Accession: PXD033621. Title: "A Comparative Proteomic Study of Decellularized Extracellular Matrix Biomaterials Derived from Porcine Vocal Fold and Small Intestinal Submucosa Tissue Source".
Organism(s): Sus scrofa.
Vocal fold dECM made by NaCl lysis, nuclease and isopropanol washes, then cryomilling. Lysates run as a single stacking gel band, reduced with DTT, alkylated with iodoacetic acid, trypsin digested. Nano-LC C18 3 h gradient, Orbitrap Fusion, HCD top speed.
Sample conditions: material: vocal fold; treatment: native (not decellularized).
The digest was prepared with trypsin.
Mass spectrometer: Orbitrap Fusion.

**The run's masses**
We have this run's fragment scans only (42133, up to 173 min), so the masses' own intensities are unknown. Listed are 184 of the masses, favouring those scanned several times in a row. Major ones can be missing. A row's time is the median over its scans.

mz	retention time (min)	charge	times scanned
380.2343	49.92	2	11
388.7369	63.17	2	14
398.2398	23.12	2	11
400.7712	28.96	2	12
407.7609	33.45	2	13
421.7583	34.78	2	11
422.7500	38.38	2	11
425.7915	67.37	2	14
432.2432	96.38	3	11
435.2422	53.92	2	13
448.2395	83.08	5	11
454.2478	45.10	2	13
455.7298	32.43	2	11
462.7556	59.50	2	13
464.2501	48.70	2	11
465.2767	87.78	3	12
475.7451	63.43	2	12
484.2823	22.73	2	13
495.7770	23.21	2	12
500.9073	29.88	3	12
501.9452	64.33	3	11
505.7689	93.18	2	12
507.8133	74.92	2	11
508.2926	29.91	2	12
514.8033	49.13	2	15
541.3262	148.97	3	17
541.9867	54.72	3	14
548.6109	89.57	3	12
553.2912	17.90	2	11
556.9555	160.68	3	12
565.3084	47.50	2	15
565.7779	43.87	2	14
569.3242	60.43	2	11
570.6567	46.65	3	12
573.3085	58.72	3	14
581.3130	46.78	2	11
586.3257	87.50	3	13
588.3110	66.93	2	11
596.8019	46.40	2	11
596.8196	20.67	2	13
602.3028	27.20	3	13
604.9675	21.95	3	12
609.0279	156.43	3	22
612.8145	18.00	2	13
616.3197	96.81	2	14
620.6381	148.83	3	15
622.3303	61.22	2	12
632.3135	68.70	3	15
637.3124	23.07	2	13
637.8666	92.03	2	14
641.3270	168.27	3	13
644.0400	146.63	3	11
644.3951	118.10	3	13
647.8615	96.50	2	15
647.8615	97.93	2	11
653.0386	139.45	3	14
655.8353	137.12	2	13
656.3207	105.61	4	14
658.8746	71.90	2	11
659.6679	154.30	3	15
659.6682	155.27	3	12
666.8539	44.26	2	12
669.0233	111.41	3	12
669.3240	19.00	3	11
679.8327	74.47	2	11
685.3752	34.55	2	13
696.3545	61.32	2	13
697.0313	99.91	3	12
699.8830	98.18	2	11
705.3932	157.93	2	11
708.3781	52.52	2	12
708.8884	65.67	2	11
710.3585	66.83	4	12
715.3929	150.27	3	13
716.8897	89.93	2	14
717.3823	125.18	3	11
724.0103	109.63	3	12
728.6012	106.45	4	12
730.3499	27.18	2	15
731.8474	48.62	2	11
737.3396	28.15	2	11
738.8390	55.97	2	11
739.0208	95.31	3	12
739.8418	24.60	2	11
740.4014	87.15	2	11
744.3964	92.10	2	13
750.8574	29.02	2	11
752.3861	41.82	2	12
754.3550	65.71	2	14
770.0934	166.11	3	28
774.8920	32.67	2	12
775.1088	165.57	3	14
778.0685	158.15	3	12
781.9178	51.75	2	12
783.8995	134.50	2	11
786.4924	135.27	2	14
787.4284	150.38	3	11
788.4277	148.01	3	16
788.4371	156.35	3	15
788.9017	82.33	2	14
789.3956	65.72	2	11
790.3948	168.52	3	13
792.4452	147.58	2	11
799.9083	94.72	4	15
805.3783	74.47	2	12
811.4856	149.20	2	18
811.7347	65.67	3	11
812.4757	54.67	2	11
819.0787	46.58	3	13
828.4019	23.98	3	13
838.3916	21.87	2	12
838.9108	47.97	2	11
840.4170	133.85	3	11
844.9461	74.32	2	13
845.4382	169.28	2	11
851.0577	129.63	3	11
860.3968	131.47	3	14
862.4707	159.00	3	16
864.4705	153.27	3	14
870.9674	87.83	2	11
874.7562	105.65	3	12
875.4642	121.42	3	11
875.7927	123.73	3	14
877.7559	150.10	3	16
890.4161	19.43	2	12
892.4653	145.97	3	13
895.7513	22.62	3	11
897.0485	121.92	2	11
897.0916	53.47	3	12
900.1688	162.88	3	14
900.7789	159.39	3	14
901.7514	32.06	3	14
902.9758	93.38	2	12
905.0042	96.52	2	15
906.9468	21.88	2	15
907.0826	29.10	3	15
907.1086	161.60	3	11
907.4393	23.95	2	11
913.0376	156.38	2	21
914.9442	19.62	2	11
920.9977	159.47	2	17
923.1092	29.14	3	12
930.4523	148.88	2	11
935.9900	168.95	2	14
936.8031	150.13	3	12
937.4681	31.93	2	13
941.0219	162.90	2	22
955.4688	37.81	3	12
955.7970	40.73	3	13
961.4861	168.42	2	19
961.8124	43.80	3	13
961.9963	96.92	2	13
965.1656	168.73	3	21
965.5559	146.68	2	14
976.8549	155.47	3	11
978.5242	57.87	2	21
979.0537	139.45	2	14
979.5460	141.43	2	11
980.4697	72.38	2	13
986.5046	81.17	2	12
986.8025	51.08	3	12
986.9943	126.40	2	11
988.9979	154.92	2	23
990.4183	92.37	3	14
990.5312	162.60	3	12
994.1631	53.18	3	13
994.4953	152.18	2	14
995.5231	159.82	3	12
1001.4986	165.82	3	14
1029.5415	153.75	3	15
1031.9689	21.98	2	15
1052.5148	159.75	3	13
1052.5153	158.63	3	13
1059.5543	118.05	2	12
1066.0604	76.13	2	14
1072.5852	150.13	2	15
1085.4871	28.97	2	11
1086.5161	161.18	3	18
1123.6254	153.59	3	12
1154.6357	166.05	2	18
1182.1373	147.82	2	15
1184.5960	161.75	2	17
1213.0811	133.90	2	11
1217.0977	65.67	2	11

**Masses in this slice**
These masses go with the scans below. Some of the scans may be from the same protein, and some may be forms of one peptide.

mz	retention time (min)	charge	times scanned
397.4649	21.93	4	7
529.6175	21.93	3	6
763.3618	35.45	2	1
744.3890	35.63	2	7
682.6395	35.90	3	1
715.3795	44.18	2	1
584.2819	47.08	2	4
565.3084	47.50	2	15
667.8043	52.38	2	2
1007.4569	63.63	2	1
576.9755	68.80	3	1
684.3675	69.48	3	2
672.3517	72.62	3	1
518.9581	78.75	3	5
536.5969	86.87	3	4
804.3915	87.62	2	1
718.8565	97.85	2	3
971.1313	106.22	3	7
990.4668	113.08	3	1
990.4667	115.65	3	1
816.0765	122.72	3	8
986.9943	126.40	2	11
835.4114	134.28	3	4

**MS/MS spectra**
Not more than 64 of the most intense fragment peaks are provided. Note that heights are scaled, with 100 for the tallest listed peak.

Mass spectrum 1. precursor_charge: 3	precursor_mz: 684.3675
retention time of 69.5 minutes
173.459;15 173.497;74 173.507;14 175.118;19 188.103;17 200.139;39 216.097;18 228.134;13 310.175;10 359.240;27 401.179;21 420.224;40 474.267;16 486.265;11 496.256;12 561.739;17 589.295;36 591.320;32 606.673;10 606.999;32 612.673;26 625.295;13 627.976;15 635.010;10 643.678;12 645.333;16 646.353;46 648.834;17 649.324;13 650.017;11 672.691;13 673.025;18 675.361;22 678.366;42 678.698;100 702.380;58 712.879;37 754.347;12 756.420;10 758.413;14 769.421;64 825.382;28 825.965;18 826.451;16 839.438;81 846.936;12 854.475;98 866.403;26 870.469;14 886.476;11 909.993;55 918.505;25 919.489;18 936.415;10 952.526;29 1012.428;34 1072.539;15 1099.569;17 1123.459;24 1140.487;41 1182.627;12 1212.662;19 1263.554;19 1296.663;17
Interpreted peaks:
- 175.118: y1 +R
- 359.240: y3 +AL
- 474.267: y4 +D
- 589.295: y5 +D
- 702.380: y6 +L
- 839.438: y7 +H
- 420.224: y7^2+
- 952.526: y8 +I
- 591.320: y10^2+ +TQ
- 1296.663: y11 +D
- 648.834: y11^2+
- 712.879: y12^2+ +K
- 769.421: y13^2+ +L
- 825.965: y14^2+ +I
- 854.475: y15^2+ +G
- 918.505: y16^2+ +Q
- 612.673: y16^3+
- 646.353: y17^3+ +T
- 216.097: b2 +NT
- 401.179: b4 +QG
- 870.469: b8
- 486.265: b9^2+ +T
- 1099.569: b10 +Q
- 1212.662: b11 +I
- 675.361: b12^2+ +H
- 846.936: b15^2+ +LDD
- 909.993: y16-NH3^2+
- 496.256: b5-H2O
- 188.103: a2
- 678.366: precursor-H2O^3+
- 678.698: precursor-NH3^3+
Candidate sequences:
  NTQGILKDTQIHLDDALR	0.50
  NTQGILKDTQLHLDDALR	0.50
Source protein: Myosin-1 (MYH1, Q9TV61) (or a close relative)

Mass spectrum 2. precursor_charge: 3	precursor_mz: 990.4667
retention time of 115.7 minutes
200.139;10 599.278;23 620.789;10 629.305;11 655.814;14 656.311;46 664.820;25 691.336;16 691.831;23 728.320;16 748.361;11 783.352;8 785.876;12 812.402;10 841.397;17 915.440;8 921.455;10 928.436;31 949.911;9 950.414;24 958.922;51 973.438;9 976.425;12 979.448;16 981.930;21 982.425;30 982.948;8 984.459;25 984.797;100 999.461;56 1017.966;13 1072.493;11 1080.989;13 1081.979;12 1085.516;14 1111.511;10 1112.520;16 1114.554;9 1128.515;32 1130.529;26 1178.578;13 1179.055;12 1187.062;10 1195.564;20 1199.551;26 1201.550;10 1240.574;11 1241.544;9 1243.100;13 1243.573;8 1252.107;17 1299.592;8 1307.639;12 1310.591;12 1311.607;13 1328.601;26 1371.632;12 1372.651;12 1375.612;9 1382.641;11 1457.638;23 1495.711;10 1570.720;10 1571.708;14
Interpreted peaks:
- 599.278: y5
- 728.320: y6 +E
- 841.397: y7 +L
- 928.436: y8 +S
- 999.461: y9 +A
- 1128.515: y10 +E
- 1199.551: y11 +A
- 1328.601: y12 +E
- 1457.638: y13 +E
- 1570.720: y14 +L
- 785.876: y14^2+
- 1085.516: y20^2+
- 1178.578: y21^2+ +K(cm)
- 1243.100: y22^2+ +E
- 1371.632: y24^2+ +EQ
- 629.305: b10^2+
- 664.820: b11^2+ +A
- 921.455: b16^2+
- 1310.591: y12-H2O
- 783.352: b6-NH3
- 1111.511: b9-H2O
- 1112.520: b9-NH3
- 1240.574: b10-NH3
- 620.789: b10-NH3^2+
- 1311.607: b11-NH3
- 655.814: b11-H2O^2+
- 656.311: b11-NH3^2+
- 1382.641: b12-NH3
- 691.336: b12-H2O^2+
- 691.831: b12-NH3^2+
- 1495.711: b13-NH3
- 748.361: b13-NH3^2+
- 812.402: b14-H2O^2+
- 200.139: a2
- 984.459: precursor-H2O^3+
- 984.797: precursor-NH3^3+
Candidate sequences:
  QVEQEK(cm)SEIQAALEEAEASLEHEEGK	0.75
Source protein: Myosin-1 (MYH1, Q9TV61) (or a close relative), if the peptide is right

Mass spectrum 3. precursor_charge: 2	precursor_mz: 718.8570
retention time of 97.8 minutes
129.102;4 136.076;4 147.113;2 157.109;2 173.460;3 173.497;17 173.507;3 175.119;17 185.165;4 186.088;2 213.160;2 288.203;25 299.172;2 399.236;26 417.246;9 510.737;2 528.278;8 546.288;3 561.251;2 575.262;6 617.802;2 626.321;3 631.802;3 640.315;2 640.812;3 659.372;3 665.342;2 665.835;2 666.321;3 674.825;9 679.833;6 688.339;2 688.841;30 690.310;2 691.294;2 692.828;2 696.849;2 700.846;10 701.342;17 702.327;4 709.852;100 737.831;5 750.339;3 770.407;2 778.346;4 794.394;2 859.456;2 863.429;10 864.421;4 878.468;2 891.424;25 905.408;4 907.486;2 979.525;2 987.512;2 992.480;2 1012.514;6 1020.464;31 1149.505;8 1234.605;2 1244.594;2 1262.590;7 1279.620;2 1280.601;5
Interpreted peaks: none
Candidate sequences: no reliable match

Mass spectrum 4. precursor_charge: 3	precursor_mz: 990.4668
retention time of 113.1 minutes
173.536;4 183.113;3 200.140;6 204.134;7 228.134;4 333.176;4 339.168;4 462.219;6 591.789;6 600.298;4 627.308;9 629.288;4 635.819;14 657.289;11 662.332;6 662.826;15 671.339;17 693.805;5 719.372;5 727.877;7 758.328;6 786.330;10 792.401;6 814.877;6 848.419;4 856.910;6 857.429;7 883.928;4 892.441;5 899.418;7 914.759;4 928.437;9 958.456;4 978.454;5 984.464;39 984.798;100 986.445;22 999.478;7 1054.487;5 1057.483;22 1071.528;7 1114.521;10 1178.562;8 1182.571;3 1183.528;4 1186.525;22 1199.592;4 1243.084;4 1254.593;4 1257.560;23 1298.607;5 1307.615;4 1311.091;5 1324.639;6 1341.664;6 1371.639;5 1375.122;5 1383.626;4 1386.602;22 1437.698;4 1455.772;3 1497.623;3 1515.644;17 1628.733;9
Interpreted peaks: none
Candidate sequences: not identified

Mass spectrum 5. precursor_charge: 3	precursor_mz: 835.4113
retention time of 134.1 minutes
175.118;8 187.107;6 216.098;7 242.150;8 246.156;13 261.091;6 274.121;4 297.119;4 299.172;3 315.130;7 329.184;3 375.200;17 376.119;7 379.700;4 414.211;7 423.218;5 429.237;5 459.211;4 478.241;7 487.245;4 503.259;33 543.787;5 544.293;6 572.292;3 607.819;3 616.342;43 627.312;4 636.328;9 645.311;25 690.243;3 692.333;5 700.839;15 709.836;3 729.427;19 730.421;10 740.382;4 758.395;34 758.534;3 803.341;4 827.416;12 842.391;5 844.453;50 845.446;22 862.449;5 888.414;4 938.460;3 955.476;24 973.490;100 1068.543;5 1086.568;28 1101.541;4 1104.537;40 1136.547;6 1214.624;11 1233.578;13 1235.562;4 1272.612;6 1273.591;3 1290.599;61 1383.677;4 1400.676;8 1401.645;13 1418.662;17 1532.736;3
Interpreted peaks:
- 175.118: y1 +R
- 246.156: y2 +A
- 375.200: y3 +E
- 503.259: y4 +Q
- 616.342: y5 +I
- 729.427: y6 +I
- 844.453: y7 +D
- 1104.537: y9 +ME
- 1233.578: y10 +E
- 1290.599: y11 +G
- 1418.662: y12 +Q
- 709.836: y12^2+
- 429.237: b3 +K(cm)LE
- 645.311: b5 +TD
- 758.395: b6 +I
- 379.700: b6^2+
- 423.218: b7^2+ +S
- 973.490: b8 +Q
- 487.245: b8^2+
- 1086.568: b9 +I
- 543.787: b9^2+
- 1214.624: b10 +Q
- 607.819: b10^2+
- 636.328: b11^2+ +G
- 888.414: b15^2+
- 1401.645: y12-NH3
- 740.382: b6-H2O
- 827.416: b7-H2O
- 414.211: b7-H2O^2+
- 955.476: b8-H2O
- 478.241: b8-H2O^2+
- 1383.677: b12-NH3
- 692.333: b12-NH3^2+
- 216.098: internal SQ
- 242.150: internal QI
- 261.091: internal EM
- 297.119: internal QGE-H2O
- 299.172: internal IQG
- 315.130: internal QGE
- 329.184: internal ISQ
- 376.119: internal MED
- 459.211: internal LETD
- 544.293: b9^2+ M+1
Candidate sequences:
  K(cm)LETDISQIQGEMEDIIQEAR	0.75
Source protein: Myosin-1 (MYH1, Q9TV61), if the peptide is right

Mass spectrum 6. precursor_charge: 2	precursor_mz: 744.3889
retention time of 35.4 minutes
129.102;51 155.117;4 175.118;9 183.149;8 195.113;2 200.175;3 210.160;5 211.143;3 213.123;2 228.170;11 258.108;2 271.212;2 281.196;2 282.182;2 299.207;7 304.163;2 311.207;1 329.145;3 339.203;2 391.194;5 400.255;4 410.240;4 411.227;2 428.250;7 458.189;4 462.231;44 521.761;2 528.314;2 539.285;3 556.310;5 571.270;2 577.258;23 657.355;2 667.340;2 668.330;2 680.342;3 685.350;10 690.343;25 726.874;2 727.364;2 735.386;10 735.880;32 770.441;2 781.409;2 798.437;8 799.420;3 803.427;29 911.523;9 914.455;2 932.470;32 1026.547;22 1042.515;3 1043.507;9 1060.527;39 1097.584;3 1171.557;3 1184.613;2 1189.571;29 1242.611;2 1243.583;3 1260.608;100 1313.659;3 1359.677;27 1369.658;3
Interpreted peaks:
- 175.118: y1 +R
- 304.163: y2 +E
- 391.194: y3 +S
- 462.231: y4 +A
- 577.258: y5 +D
- 690.343: y6 +L
- 803.427: y7 +L
- 932.470: y8 +E
- 1060.527: y9 +Q
- 1189.571: y10 +E
- 1260.608: y11 +A
- 1359.677: y12 +V
- 680.342: y12^2+
- 228.170: b2 +KV
- 299.207: b3 +A
- 428.250: b4 +E
- 556.310: b5 +Q
- 685.350: b6 +E
- 798.437: b7 +L
- 911.523: b8 +L
- 1026.547: b9 +D
- 1097.584: b10 +A
- 1184.613: b11 +S
- 1313.659: b12 +E
- 914.455: y8-H2O
- 1042.515: y9-H2O
- 1043.507: y9-NH3
- 521.761: y9-H2O^2+
- 1171.557: y10-H2O
- 1243.583: y11-NH3
- 210.160: b2-H2O
- 211.143: b2-NH3
- 281.196: b3-H2O
- 282.182: b3-NH3
- 410.240: b4-H2O
- 411.227: b4-NH3
- 539.285: b5-NH3
- 667.340: b6-H2O
- 668.330: b6-NH3
- 781.409: b7-NH3
- 200.175: a2
- 271.212: a3
- 400.255: a4
- 528.314: a5
- 657.355: a6
- 770.441: a7
- 735.386: precursor-H2O^2+
- 735.880: precursor-NH3^2+
- 258.108: internal EQ
- 329.145: internal AEQ
- 458.189: internal AEQE
Candidate sequences:
  KVAEQELLDASER	0.99
Source protein: Myosin-1 (MYH1, Q9TV61) (or a close relative)

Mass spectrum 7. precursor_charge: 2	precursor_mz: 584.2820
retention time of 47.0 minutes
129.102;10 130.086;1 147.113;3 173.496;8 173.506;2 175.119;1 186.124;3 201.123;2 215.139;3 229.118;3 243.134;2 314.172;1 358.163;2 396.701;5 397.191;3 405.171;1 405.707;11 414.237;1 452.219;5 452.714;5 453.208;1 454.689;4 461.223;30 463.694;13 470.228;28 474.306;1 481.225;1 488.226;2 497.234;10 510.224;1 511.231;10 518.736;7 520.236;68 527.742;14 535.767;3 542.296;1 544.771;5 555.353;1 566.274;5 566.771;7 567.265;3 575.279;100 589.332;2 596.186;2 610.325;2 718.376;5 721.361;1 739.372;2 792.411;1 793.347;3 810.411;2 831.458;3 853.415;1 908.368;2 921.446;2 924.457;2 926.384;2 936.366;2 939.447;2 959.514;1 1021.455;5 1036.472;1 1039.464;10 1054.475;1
Interpreted peaks:
- 147.113: y1 +K
- 739.372: y6
- 810.411: y7 +A
- 405.707: y7^2+
- 939.447: y8 +E
- 470.228: y8^2+
- 1054.475: y9 +D
- 527.742: y9^2+
- 229.118: b2 +LD
- 358.163: b3 +E
- 596.186: b5 +AE(ca)
- 908.368: b8 +QLA
- 1021.455: b9 +L
- 129.102: y1-H2O
- 130.086: y1-NH3
- 555.353: y5-NH3
- 721.361: y6-H2O
- 396.701: y7-H2O^2+
- 397.191: y7-NH3^2+
- 921.446: y8-H2O
- 461.223: y8-H2O^2+
- 1036.472: y9-H2O
- 518.736: y9-H2O^2+
- 201.123: a2
- 575.279: precursor-H2O^2+
Candidate sequences:
  LDEAEQLALK, carrying a calcium ion in place of two protons (+37.947 Da) at an undetermined site	0.45
  LDEAEQIALK, carrying a calcium ion in place of two protons (+37.947 Da) at an undetermined site	0.45
Source protein: Myosin-1 (MYH1, Q9TV61) (or a close relative)

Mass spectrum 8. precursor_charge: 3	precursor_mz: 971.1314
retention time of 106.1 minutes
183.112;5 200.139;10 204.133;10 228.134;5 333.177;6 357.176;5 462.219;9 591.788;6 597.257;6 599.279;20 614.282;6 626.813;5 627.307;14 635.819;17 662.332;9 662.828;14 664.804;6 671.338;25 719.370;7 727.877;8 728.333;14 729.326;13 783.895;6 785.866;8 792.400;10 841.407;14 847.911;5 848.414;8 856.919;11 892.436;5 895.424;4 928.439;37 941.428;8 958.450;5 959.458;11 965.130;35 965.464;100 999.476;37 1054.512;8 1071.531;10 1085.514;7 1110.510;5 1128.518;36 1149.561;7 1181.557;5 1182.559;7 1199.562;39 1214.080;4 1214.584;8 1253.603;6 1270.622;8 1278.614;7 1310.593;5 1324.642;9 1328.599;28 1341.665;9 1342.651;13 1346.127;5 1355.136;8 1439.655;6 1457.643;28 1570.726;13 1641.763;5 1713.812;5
Interpreted peaks:
- 204.133: y2 +GK
- 333.177: y3 +E
- 462.219: y4 +E
- 599.279: y5 +H
- 841.407: y7 +LE
- 928.439: y8 +S
- 999.476: y9 +A
- 1128.518: y10 +E
- 1199.562: y11 +A
- 1328.599: y12 +E
- 664.804: y12^2+
- 1457.643: y13 +E
- 729.326: y13^2+
- 1570.726: y14 +L
- 785.866: y14^2+
- 1641.763: y15 +A
- 1085.514: y20^2+
- 1149.561: y21^2+ +K
- 1214.080: y22^2+ +E
- 895.424: y24^3+ +EQ
- 228.134: b2 +QV
- 357.176: b3 +E
- 614.282: b5 +QE
- 958.450: b8 +KSE
- 1071.531: b9 +I
- 1270.622: b11 +QA
- 635.819: b11^2+
- 1341.665: b12 +A
- 671.338: b12^2+
- 727.877: b13^2+ +L
- 792.400: b14^2+ +E
- 856.919: b15^2+ +E
- 892.436: b16^2+ +A
- 1110.510: y10-H2O
- 1310.593: y12-H2O
- 597.257: b5-NH3
- 941.428: b8-NH3
- 1054.512: b9-NH3
- 1182.559: b10-NH3
- 591.788: b10-NH3^2+
- 1253.603: b11-NH3
- 626.813: b11-H2O^2+
- 627.307: b11-NH3^2+
- 1324.642: b12-NH3
- 662.332: b12-H2O^2+
- 662.828: b12-NH3^2+
- 719.370: b13-NH3^2+
- 783.895: b14-NH3^2+
- 847.911: b15-H2O^2+
- 848.414: b15-NH3^2+
- 1346.127: b24-NH3^2+
- 200.139: a2
- 965.130: precursor-H2O^3+
- 965.464: precursor-NH3^3+
- 1214.584: y22^2+ M+1
Candidate sequences:
  QVEQEKSEIQAALEEAEASLEHEEGK	0.99
Source protein: Myosin-1 (MYH1, Q9TV61) (or a close relative)

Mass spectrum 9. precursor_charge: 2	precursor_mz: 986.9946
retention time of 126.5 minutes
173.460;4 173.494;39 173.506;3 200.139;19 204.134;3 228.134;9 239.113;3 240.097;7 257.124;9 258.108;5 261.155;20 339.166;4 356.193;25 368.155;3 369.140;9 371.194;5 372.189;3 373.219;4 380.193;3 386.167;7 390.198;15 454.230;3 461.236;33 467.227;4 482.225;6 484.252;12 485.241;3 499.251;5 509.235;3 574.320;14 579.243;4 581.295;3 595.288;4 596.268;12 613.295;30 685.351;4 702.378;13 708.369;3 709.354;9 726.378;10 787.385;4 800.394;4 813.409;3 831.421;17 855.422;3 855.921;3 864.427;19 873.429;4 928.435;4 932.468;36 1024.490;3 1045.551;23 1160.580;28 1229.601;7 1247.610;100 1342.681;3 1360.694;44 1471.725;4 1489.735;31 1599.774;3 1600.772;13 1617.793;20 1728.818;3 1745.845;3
Interpreted peaks:
- 204.134: y2 +GK
- 261.155: y3 +G
- 390.198: y4 +E
- 461.236: y5 +A
- 574.320: y6 +I
- 702.378: y7 +Q
- 831.421: y8 +E
- 932.468: y9 +T
- 1045.551: y10 +L
- 1160.580: y11 +D
- 1247.610: y12 +S
- 1360.694: y13 +I
- 1489.735: y14 +E
- 1617.793: y15 +Q
- 1745.845: y16 +Q
- 873.429: y16^2+
- 228.134: b2 +NL
- 356.193: b3 +Q
- 484.252: b4 +Q
- 613.295: b5 +E
- 726.378: b6 +I
- 813.409: b7 +S
- 928.435: b8 +D
- 372.189: y4-H2O
- 685.351: y7-NH3
- 1229.601: y12-H2O
- 1342.681: y13-H2O
- 1471.725: y14-H2O
- 1599.774: y15-H2O
- 1600.772: y15-NH3
- 800.394: y15-H2O^2+
- 1728.818: y16-NH3
- 864.427: y16-H2O^2+
- 339.166: b3-NH3
- 467.227: b4-NH3
- 595.288: b5-H2O
- 596.268: b5-NH3
- 708.369: b6-H2O
- 709.354: b6-NH3
- 1024.490: b9-NH3
- 200.139: a2
- 240.097: internal QE-H2O
- 257.124: internal QQ
- 258.108: internal QE
- 368.155: internal QQE-H2O
- 371.194: internal QEI
- 386.167: internal QQE
- 499.251: internal LQQE
Candidate sequences:
  NLQQEISDLTEQIAEGGK	0.99
Source protein: Myosin-1 (MYH1, Q9TV61) (or a close relative)

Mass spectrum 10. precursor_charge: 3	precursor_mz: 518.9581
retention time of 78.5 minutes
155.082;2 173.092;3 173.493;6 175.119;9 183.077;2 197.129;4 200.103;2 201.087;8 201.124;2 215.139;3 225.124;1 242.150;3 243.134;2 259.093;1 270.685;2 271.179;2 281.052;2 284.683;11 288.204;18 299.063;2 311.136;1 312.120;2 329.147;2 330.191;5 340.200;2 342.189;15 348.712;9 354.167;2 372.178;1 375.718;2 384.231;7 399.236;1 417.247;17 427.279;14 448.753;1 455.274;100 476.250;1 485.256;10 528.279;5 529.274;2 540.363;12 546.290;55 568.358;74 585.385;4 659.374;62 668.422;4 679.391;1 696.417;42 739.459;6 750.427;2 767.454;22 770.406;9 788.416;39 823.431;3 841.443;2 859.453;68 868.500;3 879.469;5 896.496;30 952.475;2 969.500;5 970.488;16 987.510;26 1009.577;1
Interpreted peaks:
- 175.119: y1 +R
- 288.204: y2 +L
- 417.247: y3 +E
- 546.290: y4 +E
- 659.374: y5 +I
- 330.191: y5^2+
- 788.416: y6 +E
- 859.453: y7 +A
- 987.510: y8 +Q
- 342.189: b3 +RAN
- 455.274: b4 +L
- 568.358: b5 +L
- 284.683: b5^2+
- 696.417: b6 +Q
- 348.712: b6^2+
- 767.454: b7 +A
- 384.231: b7^2+
- 896.496: b8 +E
- 448.753: b8^2+
- 1009.577: b9 +I
- 271.179: y2-NH3
- 399.236: y3-H2O
- 528.279: y4-H2O
- 770.406: y6-H2O
- 841.443: y7-H2O
- 969.500: y8-H2O
- 970.488: y8-NH3
- 485.256: y8-H2O^2+
- 679.391: b6-NH3
- 340.200: b6-NH3^2+
- 750.427: b7-NH3
- 375.718: b7-NH3^2+
- 879.469: b8-NH3
- 427.279: a4
- 540.363: a5
- 668.422: a6
- 739.459: a7
- 868.500: a8
- 173.092: internal AE-CO
- 183.077: internal AE-H2O
- 200.103: internal QA
- 201.087: internal AE
- 215.139: internal EI-CO
- 225.124: internal EI-H2O
- 242.150: internal LQ
- 243.134: internal EI
- 259.093: internal EE
- 311.136: internal QAE-H2O
- 329.147: internal QAE
- 354.167: internal EIE-H2O
- 372.178: internal EIE
Candidate sequences:
  RANLLQAEIEELR	0.99
Source protein: Myosin-1 (MYH1, Q9TV61) (or a close relative)

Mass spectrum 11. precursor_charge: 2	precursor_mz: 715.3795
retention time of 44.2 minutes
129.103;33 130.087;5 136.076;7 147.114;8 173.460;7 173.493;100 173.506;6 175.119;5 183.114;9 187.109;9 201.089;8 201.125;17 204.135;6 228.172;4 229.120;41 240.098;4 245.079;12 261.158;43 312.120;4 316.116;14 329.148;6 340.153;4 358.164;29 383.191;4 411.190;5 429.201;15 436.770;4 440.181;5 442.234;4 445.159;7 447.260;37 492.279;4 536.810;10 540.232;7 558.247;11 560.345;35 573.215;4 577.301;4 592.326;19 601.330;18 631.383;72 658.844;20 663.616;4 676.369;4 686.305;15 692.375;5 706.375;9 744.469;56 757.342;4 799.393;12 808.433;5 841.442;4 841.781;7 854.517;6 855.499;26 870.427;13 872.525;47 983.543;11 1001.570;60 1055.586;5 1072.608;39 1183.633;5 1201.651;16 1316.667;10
Interpreted peaks:
- 147.114: y1 +K
- 204.135: y2 +G
- 261.158: y3 +G
- 447.260: y4 +K(cm)
- 560.345: y5 +L
- 631.383: y6 +A
- 744.469: y7 +L
- 872.525: y8 +Q
- 436.770: y8^2+
- 1001.570: y9 +E
- 1072.608: y10 +A
- 536.810: y10^2+
- 1201.651: y11 +E
- 601.330: y11^2+
- 658.844: y12^2+ +D
- 229.120: b2 +LD
- 358.164: b3 +E
- 429.201: b4 +A
- 558.247: b5 +E
- 686.305: b6 +Q
- 799.393: b7 +L
- 870.427: b8 +A
- 129.103: y1-H2O
- 130.087: y1-NH3
- 187.109: y2-NH3
- 855.499: y8-NH3
- 492.279: y9-H2O^2+
- 1055.586: y10-NH3
- 1183.633: y11-H2O
- 592.326: y11-H2O^2+
- 340.153: b3-H2O
- 411.190: b4-H2O
- 540.232: b5-H2O
- 201.125: a2
- 706.375: precursor-H2O^2+
- 201.089: internal EA
- 245.079: internal DE
- 316.116: internal DEA
- 329.148: internal AEQ
- 442.234: internal AEQL
- 445.159: internal DEAE
Candidate sequences:
  LDEAEQLALK(cm)GGK	0.35
  LDEAEQIALK(cm)GGK	0.35
Source protein: Myosin-1 (MYH1, Q9TV61) (or a close relative), if the peptide is right

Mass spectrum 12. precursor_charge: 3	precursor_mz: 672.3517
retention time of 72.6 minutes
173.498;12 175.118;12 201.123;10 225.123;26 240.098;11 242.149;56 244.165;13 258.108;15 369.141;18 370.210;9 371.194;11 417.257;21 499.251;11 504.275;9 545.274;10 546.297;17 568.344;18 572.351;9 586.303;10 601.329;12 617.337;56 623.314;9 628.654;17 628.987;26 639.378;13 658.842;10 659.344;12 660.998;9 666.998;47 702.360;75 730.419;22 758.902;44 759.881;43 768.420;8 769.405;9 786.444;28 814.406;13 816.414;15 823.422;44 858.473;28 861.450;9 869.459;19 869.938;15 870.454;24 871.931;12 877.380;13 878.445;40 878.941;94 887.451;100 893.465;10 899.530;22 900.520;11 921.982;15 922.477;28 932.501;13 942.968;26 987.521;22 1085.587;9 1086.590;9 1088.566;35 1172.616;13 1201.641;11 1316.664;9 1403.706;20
Interpreted peaks:
- 175.118: y1 +R
- 417.257: y4 +GGK
- 546.297: y5 +E
- 617.337: y6 +A
- 730.419: y7 +I
- 858.473: y8 +Q
- 987.521: y9 +E
- 1088.566: y10 +T
- 1201.641: y11 +L
- 601.329: y11^2+
- 1316.664: y12 +D
- 658.842: y12^2+
- 1403.706: y13 +S
- 702.360: y13^2+
- 758.902: y14^2+ +I
- 823.422: y15^2+ +E
- 887.451: y16^2+ +Q
- 242.149: b2 +LQ
- 370.210: b3 +Q
- 499.251: b4 +E
- 878.445: y16-H2O^2+
- 878.941: y16-NH3^2+
- 942.968: y17-NH3^2+
- 225.123: b2-NH3
- 201.123: internal IS
- 240.098: internal QE-H2O
- 258.108: internal QE
- 371.194: internal QEI
- 659.344: y12^2+ M+1
Candidate sequences:
  LQQEISDLTEQIAEGGKR	0.99
Source protein: Myosin-1 (MYH1, Q9TV61) (or a close relative)

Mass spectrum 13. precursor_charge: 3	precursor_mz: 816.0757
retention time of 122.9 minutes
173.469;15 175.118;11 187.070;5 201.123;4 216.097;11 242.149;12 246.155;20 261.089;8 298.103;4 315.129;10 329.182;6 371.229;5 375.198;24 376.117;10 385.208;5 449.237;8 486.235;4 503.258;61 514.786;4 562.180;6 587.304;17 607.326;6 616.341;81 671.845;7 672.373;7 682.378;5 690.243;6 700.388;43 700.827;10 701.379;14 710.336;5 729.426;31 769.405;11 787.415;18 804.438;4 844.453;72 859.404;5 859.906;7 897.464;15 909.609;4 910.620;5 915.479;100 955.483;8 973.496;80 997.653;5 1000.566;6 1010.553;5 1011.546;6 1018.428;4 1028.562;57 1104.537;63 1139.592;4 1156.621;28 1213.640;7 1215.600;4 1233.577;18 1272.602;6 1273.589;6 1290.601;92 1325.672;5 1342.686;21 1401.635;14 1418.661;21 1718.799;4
Interpreted peaks:
- 175.118: y1 +R
- 246.155: y2 +A
- 375.198: y3 +E
- 503.258: y4 +Q
- 616.341: y5 +I
- 729.426: y6 +I
- 844.453: y7 +D
- 973.496: y8 +E
- 1104.537: y9 +M
- 1233.577: y10 +E
- 1290.601: y11 +G
- 1418.661: y12 +Q
- 371.229: b3 +KLE
- 587.304: b5 +TD
- 700.388: b6 +I
- 787.415: b7 +S
- 915.479: b8 +Q
- 1028.562: b9 +I
- 514.786: b9^2+
- 1156.621: b10 +Q
- 1213.640: b11 +G
- 607.326: b11^2+
- 1342.686: b12 +E
- 671.845: b12^2+
- 859.404: b15^2+ +MED
- 486.235: y4-NH3
- 955.483: y8-H2O
- 1401.635: y12-NH3
- 700.827: y12-H2O^2+
- 682.378: b6-H2O
- 769.405: b7-H2O
- 385.208: b7-H2O^2+
- 897.464: b8-H2O
- 449.237: b8-H2O^2+
- 1010.553: b9-H2O
- 1011.546: b9-NH3
- 1139.592: b10-NH3
- 1000.566: a9
- 187.070: internal GE
- 201.123: internal IS
- 216.097: internal SQ
- 242.149: internal QI
- 261.089: internal EM
- 315.129: internal QGE
- 329.182: internal ISQ
- 376.117: internal MED
- 859.906: b15^2+ M+1
Candidate sequences:
  KLETDISQIQGEMEDIIQEAR	0.99
Source protein: Myosin-1 (MYH1, Q9TV61)

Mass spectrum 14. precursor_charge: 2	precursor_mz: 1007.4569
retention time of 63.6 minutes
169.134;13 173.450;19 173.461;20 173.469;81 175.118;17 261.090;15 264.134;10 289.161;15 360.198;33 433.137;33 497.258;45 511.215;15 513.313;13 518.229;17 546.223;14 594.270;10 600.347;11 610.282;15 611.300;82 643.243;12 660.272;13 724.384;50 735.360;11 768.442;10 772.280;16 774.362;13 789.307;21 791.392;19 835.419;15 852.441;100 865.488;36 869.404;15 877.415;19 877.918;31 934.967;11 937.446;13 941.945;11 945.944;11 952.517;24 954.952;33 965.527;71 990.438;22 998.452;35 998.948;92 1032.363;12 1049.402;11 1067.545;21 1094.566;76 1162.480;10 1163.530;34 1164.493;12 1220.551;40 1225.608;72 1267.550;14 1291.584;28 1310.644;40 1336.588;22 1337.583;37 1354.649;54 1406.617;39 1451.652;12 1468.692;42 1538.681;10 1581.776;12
Interpreted peaks:
- 175.118: y1 +R
- 289.161: y2 +N
- 360.198: y3 +A
- 497.258: y4 +H
- 611.300: y5 +N
- 724.384: y6 +L
- 852.441: y7 +Q
- 965.527: y8 +I
- 1094.566: y9 +E
- 1225.608: y10 +M
- 1354.649: y11 +E
- 1468.692: y12 +N
- 1581.776: y13 +L
- 791.392: y13^2+
- 877.415: y15^2+ +GD
- 941.945: y16^2+ +E
- 261.090: b2 +ME
- 433.137: b4 +GD
- 546.223: b5 +L
- 789.307: b7 +NE
- 1162.480: b10 +MEI
- 594.270: y5-NH3
- 835.419: y7-NH3
- 643.243: b6-NH3
- 772.280: b7-NH3
- 1032.363: b9-NH3
- 518.229: a5
- 998.452: precursor-H2O^2+
- 998.948: precursor-NH3^2+
- 877.918: y15^2+ M+1
Candidate sequences:
  MEGDLNEMEIQLNHANR	0.99
Source protein: Myosin-1 (MYH1, Q9TV61) (or a close relative)

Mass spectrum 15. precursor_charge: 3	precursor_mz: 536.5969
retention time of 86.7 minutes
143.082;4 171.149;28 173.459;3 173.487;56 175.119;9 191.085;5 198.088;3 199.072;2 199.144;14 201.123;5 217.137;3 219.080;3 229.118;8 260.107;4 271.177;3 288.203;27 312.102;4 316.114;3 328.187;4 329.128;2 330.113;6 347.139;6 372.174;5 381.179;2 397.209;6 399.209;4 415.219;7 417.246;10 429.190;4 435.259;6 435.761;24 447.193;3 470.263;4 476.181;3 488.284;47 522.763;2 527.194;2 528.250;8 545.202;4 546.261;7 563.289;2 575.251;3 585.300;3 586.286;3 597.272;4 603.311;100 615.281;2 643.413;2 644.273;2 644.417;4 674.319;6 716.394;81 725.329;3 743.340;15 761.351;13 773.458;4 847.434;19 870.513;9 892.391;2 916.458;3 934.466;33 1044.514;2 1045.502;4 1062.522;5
Interpreted peaks:
- 175.119: y1 +R
- 288.203: y2 +I
- 417.246: y3 +E
- 488.284: y4 +A
- 603.311: y5 +D
- 716.394: y6 +L
- 847.434: y7 +M
- 934.466: y8 +S
- 1062.522: y9 +Q
- 199.144: b2 +VV
- 328.187: b3 +E
- 415.219: b4 +S
- 546.261: b5 +M
- 674.319: b6 +Q
- 761.351: b7 +S
- 892.391: b8 +M
- 271.177: y2-NH3
- 585.300: y5-H2O
- 586.286: y5-NH3
- 916.458: y8-H2O
- 1044.514: y9-H2O
- 1045.502: y9-NH3
- 522.763: y9-H2O^2+
- 397.209: b4-H2O
- 528.250: b5-H2O
- 743.340: b7-H2O
- 171.149: a2
- 191.085: internal SM-CO
- 201.123: internal VE-CO
- 219.080: internal SM
- 229.118: internal VE
- 260.107: internal MQ
- 316.114: internal DAE
- 329.128: internal SMQ-H2O
- 347.139: internal SMQ
- 447.193: internal VESM
- 476.181: internal ESMQ
Candidate sequences:
  VVESMQSMLDAEIR	0.99
Source protein: Myosin-1 (MYH1, Q9TV61) (or a close relative)

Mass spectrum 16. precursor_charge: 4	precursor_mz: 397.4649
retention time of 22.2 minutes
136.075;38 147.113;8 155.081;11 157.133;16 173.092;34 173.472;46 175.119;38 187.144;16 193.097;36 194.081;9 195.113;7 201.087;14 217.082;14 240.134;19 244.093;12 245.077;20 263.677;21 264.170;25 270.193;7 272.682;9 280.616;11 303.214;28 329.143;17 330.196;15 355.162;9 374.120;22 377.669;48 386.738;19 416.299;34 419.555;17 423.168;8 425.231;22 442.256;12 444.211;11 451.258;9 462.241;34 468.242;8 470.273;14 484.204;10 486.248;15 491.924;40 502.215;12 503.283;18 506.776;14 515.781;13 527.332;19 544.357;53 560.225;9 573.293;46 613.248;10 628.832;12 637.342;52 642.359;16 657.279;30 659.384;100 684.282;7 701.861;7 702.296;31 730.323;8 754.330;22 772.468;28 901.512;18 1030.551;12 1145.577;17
Interpreted peaks:
- 175.119: y1 +R
- 303.214: y2 +K
- 416.299: y3 +L
- 544.357: y4 +Q
- 272.682: y4^2+
- 659.384: y5 +D
- 330.196: y5^2+
- 772.468: y6 +I
- 386.738: y6^2+
- 901.512: y7 +E
- 451.258: y7^2+
- 1030.551: y8 +E
- 515.781: y8^2+
- 1145.577: y9 +D
- 573.293: y9^2+
- 637.342: y10^2+ +K
- 425.231: y10^3+
- 701.861: y11^2+ +E
- 468.242: y11^3+
- 491.924: y12^3+ +A
- 527.332: y4-NH3
- 264.170: y4-NH3^2+
- 642.359: y5-NH3
- 442.256: y7-H2O^2+
- 506.776: y8-H2O^2+
- 628.832: y10-NH3^2+
- 157.133: a2
- 173.092: internal AE-CO
- 201.087: internal AE
- 217.082: internal DE-CO
- 244.093: internal DQ
- 245.077: internal DE
- 374.120: internal DEE
- 444.211: internal AEKD
- 502.215: internal EKDE
Candidate sequences:
  IAEKDEEIDQLKR	0.99
Source protein: Myosin-1 (MYH1, Q9TV61) (or a close relative)

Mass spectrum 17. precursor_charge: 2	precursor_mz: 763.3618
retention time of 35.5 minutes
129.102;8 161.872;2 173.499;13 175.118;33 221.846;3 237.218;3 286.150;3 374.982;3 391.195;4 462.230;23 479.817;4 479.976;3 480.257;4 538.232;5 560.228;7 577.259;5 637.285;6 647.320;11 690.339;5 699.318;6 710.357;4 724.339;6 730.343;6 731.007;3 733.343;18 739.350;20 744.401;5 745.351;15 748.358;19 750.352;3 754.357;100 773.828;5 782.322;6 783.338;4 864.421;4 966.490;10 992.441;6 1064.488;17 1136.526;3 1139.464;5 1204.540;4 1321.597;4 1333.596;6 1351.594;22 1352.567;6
Against scan 6, this peptide measures about 37.95 Da heavier. Shared peaks include that scan's y1, y3, y4, y5 and y6. Moved by the same mass, divided by the ion's charge: scan 6's b9 to 1064.488, b12 to 1351.594, y12^2+ to 699.318.
Interpreted peaks:
- 175.118: y1 +R
- 391.195: y3 +SE
- 462.230: y4 +A
- 577.259: y5 +D
- 690.339: y6 +L
- 699.318: y12^2+
- 1064.488: b9
- 1351.594: b12 +ASE
- 286.150: y2-H2O
- 560.228: y5-NH3
- 1204.540: b11-H2O
- 1333.596: b12-H2O
- 754.357: precursor-H2O^2+
Candidate sequences:
  KVAEQELLDASER plus a calcium ion in place of two protons (+37.947 Da), site not determined	0.90
Source protein: Myosin-1 (MYH1, Q9TV61) (or a close relative)

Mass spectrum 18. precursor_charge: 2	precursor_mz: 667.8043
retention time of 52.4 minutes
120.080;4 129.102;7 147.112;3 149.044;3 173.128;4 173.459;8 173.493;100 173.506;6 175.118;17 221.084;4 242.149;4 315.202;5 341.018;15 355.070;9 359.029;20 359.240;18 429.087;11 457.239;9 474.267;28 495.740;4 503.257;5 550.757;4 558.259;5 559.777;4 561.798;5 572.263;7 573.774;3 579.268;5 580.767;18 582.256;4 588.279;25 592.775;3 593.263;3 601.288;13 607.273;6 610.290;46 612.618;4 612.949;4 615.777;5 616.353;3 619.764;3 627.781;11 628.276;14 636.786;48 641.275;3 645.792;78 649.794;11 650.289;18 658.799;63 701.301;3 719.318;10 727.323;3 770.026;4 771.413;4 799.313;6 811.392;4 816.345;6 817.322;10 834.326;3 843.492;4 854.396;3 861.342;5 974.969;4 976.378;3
Interpreted peaks: none
Candidate sequences: not identified

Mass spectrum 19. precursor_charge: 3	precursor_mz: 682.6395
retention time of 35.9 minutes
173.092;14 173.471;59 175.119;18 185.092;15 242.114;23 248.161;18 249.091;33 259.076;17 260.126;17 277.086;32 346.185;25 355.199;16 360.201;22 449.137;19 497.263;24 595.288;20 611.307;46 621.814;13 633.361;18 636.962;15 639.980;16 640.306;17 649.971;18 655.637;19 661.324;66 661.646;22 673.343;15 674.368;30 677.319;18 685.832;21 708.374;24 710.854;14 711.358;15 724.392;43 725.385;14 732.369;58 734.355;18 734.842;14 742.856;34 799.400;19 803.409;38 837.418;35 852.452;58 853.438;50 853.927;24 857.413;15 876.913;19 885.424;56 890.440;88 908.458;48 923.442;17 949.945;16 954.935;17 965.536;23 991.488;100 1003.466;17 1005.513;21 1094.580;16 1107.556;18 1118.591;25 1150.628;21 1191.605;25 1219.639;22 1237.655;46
Compared with scan 14, this peptide measures about 32.00 Da heavier. Recurring here: scan 14's y1, y3, y4, y5, y6, y7, y8 and y9.
Interpreted peaks:
- 175.119: y1 +R
- 360.201: y3 +AN
- 497.263: y4 +H
- 611.307: y5 +N
- 724.392: y6 +L
- 852.452: y7 +Q
- 965.536: y8 +I
- 1094.580: y9 +E
- 685.832: y11^2+ +EM(ox)
- 742.856: y12^2+ +N
- 799.400: y13^2+ +L
- 885.424: y15^2+ +GD
- 949.945: y16^2+ +E
- 277.086: b2 +M(ox)E
- 449.137: b4 +GD
- 677.319: y11-NH3^2+
- 710.854: y12-CH4SO^2+
- 876.913: y15-NH3^2+
- 259.076: b2-H2O
- 249.091: a2
- 711.358: y12-CH4SO^2+ M+1
Candidate sequences:
  M(ox)EGDLNEM(ox)EIQLNHANR	0.99
Source protein: Myosin-1 (MYH1, Q9TV61) (or a close relative)

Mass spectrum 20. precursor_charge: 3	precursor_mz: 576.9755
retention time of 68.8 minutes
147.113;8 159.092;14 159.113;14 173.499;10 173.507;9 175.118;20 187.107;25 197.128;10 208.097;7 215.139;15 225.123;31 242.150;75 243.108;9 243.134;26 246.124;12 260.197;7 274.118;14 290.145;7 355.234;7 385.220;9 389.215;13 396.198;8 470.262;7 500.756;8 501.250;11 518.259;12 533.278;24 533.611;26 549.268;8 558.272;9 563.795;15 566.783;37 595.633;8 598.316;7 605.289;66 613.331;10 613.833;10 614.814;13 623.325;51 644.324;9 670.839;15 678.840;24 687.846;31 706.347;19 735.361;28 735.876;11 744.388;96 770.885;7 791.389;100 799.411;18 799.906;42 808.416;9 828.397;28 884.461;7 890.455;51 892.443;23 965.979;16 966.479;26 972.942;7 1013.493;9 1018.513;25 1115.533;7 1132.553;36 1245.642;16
Interpreted peaks:
- 175.118: y1 +R
- 290.145: y2 +D
- 389.215: y3 +V
- 518.259: y4 +E
- 605.289: y5 +S
- 791.389: y6 +K(cm)
- 396.198: y6^2+
- 890.455: y7 +V
- 1018.513: y8 +Q
- 1132.553: y9 +N
- 566.783: y9^2+
- 1245.642: y10 +L
- 623.325: y10^2+
- 687.846: y11^2+ +E
- 744.388: y12^2+ +L
- 808.416: y13^2+ +Q
- 242.150: b2 +IQ
- 355.234: b3 +L
- 500.756: y8-H2O^2+
- 501.250: y8-NH3^2+
- 1115.533: y9-NH3
- 558.272: y9-NH3^2+
- 614.814: y10-NH3^2+
- 678.840: y11-H2O^2+
- 735.876: y12-NH3^2+
- 799.411: y13-H2O^2+
- 799.906: y13-NH3^2+
- 225.123: b2-NH3
- 215.139: internal LE-CO
- 243.108: internal NQ
- 243.134: internal LE
- 470.262: internal LELN
Candidate sequences:
  IQLELNQVK(cm)SEVDR	0.75
Source protein: Myosin-1 (MYH1, Q9TV61) (or a close relative), if the peptide is right

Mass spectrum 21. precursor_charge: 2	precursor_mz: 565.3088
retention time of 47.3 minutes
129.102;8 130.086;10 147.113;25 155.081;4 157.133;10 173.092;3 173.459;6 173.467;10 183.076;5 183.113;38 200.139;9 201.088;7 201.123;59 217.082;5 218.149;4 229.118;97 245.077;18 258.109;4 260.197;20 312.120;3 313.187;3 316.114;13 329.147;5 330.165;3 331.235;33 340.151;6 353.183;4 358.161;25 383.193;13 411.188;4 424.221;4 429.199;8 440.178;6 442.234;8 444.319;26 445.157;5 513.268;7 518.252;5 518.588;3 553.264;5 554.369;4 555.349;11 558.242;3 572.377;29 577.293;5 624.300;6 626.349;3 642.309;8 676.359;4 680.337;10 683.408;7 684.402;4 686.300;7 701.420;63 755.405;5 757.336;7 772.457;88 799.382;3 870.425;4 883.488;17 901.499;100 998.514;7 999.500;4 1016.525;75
Interpreted peaks:
- 147.113: y1 +K
- 260.197: y2 +L
- 331.235: y3 +A
- 444.319: y4 +L
- 572.377: y5 +Q
- 701.420: y6 +E
- 772.457: y7 +A
- 901.499: y8 +E
- 1016.525: y9 +D
- 229.118: b2 +LD
- 358.161: b3 +E
- 429.199: b4 +A
- 558.242: b5 +E
- 686.300: b6 +Q
- 799.382: b7 +L
- 870.425: b8 +A
- 129.102: y1-H2O
- 130.086: y1-NH3
- 555.349: y5-NH3
- 683.408: y6-H2O
- 883.488: y8-H2O
- 998.514: y9-H2O
- 999.500: y9-NH3
- 340.151: b3-H2O
- 411.188: b4-H2O
- 201.123: a2
- 330.165: a3
- 173.092: internal EA-CO
- 183.076: internal EA-H2O
- 201.088: internal EA
- 217.082: internal DE-CO
- 245.077: internal DE
- 258.109: internal EQ
- 313.187: internal QLA
- 316.114: internal DEA
- 329.147: internal AEQ
- 445.157: internal DEAE
Candidate sequences:
  LDEAEQLALK	0.50
  LDEAEQIALK	0.50
Source protein: Myosin-1 (MYH1, Q9TV61) (or a close relative)

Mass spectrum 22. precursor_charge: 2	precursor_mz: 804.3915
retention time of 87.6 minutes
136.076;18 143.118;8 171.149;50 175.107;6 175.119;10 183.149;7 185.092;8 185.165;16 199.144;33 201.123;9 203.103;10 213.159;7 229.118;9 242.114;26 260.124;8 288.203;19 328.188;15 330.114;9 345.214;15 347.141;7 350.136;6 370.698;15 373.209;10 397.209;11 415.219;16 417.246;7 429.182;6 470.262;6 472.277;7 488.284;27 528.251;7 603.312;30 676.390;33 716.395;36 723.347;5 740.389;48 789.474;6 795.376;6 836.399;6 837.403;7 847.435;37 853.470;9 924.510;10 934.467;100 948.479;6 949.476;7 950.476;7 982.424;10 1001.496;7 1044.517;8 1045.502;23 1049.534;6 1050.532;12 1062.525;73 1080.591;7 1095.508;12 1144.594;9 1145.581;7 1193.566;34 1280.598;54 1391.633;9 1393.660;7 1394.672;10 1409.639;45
Same neutral mass as scan 15, in a different charge state. Recurring here: scan 15's y2, y3, y4, y5, y6, y7, y8 and y9.
Interpreted peaks:
- 175.119: y1 +R
- 288.203: y2 +I
- 417.246: y3 +E
- 488.284: y4 +A
- 603.312: y5 +D
- 716.395: y6 +L
- 847.435: y7 +M
- 934.467: y8 +S
- 1062.525: y9 +Q
- 1193.566: y10 +M
- 1280.598: y11 +S
- 1409.639: y12 +E
- 199.144: b2 +VV
- 328.188: b3 +E
- 415.219: b4 +S
- 1044.517: y9-H2O
- 1045.502: y9-NH3
- 1391.633: y12-H2O
- 397.209: b4-H2O
- 528.251: b5-H2O
- 171.149: a2
- 201.123: internal VE-CO
- 229.118: internal VE
- 347.141: internal SMQ
Candidate sequences:
  VVESMQSMLDAEIR	0.99
Source protein: Myosin-1 (MYH1, Q9TV61) (or a close relative)
Likely interfering peptide: TTGIVLDSGDGVTHNVPIYEGYALPHAIM(ox)R, charge 4, m/z 803.91; its peaks: b2 203.103, b3 260.124, b4 373.209, b5 472.277, y6 740.389, y7 853.470, y8 924.510, y10 1144.594

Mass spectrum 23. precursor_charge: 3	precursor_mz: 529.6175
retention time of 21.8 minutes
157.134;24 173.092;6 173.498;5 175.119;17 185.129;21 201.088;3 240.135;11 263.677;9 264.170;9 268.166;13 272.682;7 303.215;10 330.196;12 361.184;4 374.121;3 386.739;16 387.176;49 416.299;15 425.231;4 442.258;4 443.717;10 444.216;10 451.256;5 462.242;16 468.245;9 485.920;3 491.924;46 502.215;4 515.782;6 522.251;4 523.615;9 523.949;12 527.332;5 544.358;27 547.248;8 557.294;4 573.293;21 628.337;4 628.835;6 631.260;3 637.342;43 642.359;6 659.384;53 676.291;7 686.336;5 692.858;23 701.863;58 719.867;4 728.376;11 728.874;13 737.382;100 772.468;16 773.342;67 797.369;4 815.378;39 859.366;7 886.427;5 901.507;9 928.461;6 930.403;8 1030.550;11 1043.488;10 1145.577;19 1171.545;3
Same neutral mass as scan 16, at another charge and at about the same time. Shared peaks include that scan's y8^2+, y9, y9^2+, y10^2+, y10^3+, y11^2+, y11^3+ and y12^3+.
Interpreted peaks:
- 175.119: y1 +R
- 303.215: y2 +K
- 416.299: y3 +L
- 544.358: y4 +Q
- 272.682: y4^2+
- 659.384: y5 +D
- 330.196: y5^2+
- 772.468: y6 +I
- 386.739: y6^2+
- 901.507: y7 +E
- 451.256: y7^2+
- 1030.550: y8 +E
- 515.782: y8^2+
- 1145.577: y9 +D
- 573.293: y9^2+
- 637.342: y10^2+ +K
- 425.231: y10^3+
- 701.863: y11^2+ +E
- 468.245: y11^3+
- 737.382: y12^2+ +A
- 491.924: y12^3+
- 185.129: b2 +IA
- 557.294: b5 +EKD
- 686.336: b6 +E
- 815.378: b7 +E
- 928.461: b8 +I
- 1043.488: b9 +D
- 522.251: b9^2+
- 1171.545: b10 +Q
- 527.332: y4-NH3
- 264.170: y4-NH3^2+
- 642.359: y5-NH3
- 628.337: y10-H2O^2+
- 628.835: y10-NH3^2+
- 692.858: y11-H2O^2+
- 728.376: y12-H2O^2+
- 728.874: y12-NH3^2+
- 797.369: b7-H2O
- 157.134: a2
- 523.615: precursor-H2O^3+
- 201.088: internal AE
- 374.121: internal DEE
- 502.215: internal EKDE
- 523.949: precursor-H2O^3+ M+1
Candidate sequences:
  IAEKDEEIDQLKR	0.99
Source protein: Myosin-1 (MYH1, Q9TV61) (or a close relative)
Likely interfering peptide: ATLPEADGER, charge 2, m/z 529.76; its peaks: b2 173.092, y3 361.184, y5 547.248, y6 676.291, y7 773.342, y8 886.427

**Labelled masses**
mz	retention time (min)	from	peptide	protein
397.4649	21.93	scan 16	IAEKDEEIDQLKR	MYH1 (or a close relative)
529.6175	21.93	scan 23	IAEKDEEIDQLKR	MYH1 (or a close relative)
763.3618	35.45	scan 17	KVAEQELLDASER and a calcium ion in place of two protons (+37.947 Da), position not fixed by the fragments	MYH1 (or a close relative)
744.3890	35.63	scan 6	KVAEQELLDASER	MYH1 (or a close relative)
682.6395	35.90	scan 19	M(ox)EGDLNEM(ox)EIQLNHANR	MYH1 (or a close relative)
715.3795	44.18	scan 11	LDEAEQLALK(cm)GGK (only a guess)	MYH1 (or a close relative), if the peptide is right
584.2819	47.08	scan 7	LDEAEQLALK with a calcium ion in place of two protons (+37.947 Da); the site is not settled (I or L uncertain)	MYH1 (or a close relative)
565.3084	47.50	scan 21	LDEAEQLALK (I or L uncertain)	MYH1 (or a close relative)
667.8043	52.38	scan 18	not assigned	-
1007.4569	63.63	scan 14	MEGDLNEMEIQLNHANR	MYH1 (or a close relative)
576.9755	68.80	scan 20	IQLELNQVK(cm)SEVDR (uncertain)	MYH1 (or a close relative), if the peptide is right
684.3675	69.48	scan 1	NTQGILKDTQIHLDDALR (I or L uncertain)	MYH1 (or a close relative)
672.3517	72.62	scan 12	LQQEISDLTEQIAEGGKR	MYH1 (or a close relative)
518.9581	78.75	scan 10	RANLLQAEIEELR	MYH1 (or a close relative)
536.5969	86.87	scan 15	VVESMQSMLDAEIR	MYH1 (or a close relative)
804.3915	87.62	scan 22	VVESMQSMLDAEIR	MYH1 (or a close relative)
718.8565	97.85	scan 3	not assigned	-
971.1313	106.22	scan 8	QVEQEKSEIQAALEEAEASLEHEEGK	MYH1 (or a close relative)
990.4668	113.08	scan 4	not assigned	-
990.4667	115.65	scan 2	QVEQEK(cm)SEIQAALEEAEASLEHEEGK (uncertain)	MYH1 (or a close relative), if the peptide is right
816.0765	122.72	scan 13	KLETDISQIQGEMEDIIQEAR	MYH1
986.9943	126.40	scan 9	NLQQEISDLTEQIAEGGK	MYH1 (or a close relative)
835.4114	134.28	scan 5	K(cm)LETDISQIQGEMEDIIQEAR (uncertain)	MYH1, if the peptide is right

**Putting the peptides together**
- Scans 1, 6, 7, 8, 9, 10, 12, 13, 14, 15, 16, 17, 19, 21, 22 and 23: 11 peptides of Myosin-1 (MYH1, Q9TV61). These scans cover residues 1508-1526, 1536-1561, 1580-1592, 1597-1610, 1622-1638, 1649-1666, 1681-1693, 1704-1716, 1733-1753 and 1801-1810 of its 1939 residues. 10 of the peptides could also come from a close relative. Scans 2, 5, 11 and 20 may belong here too.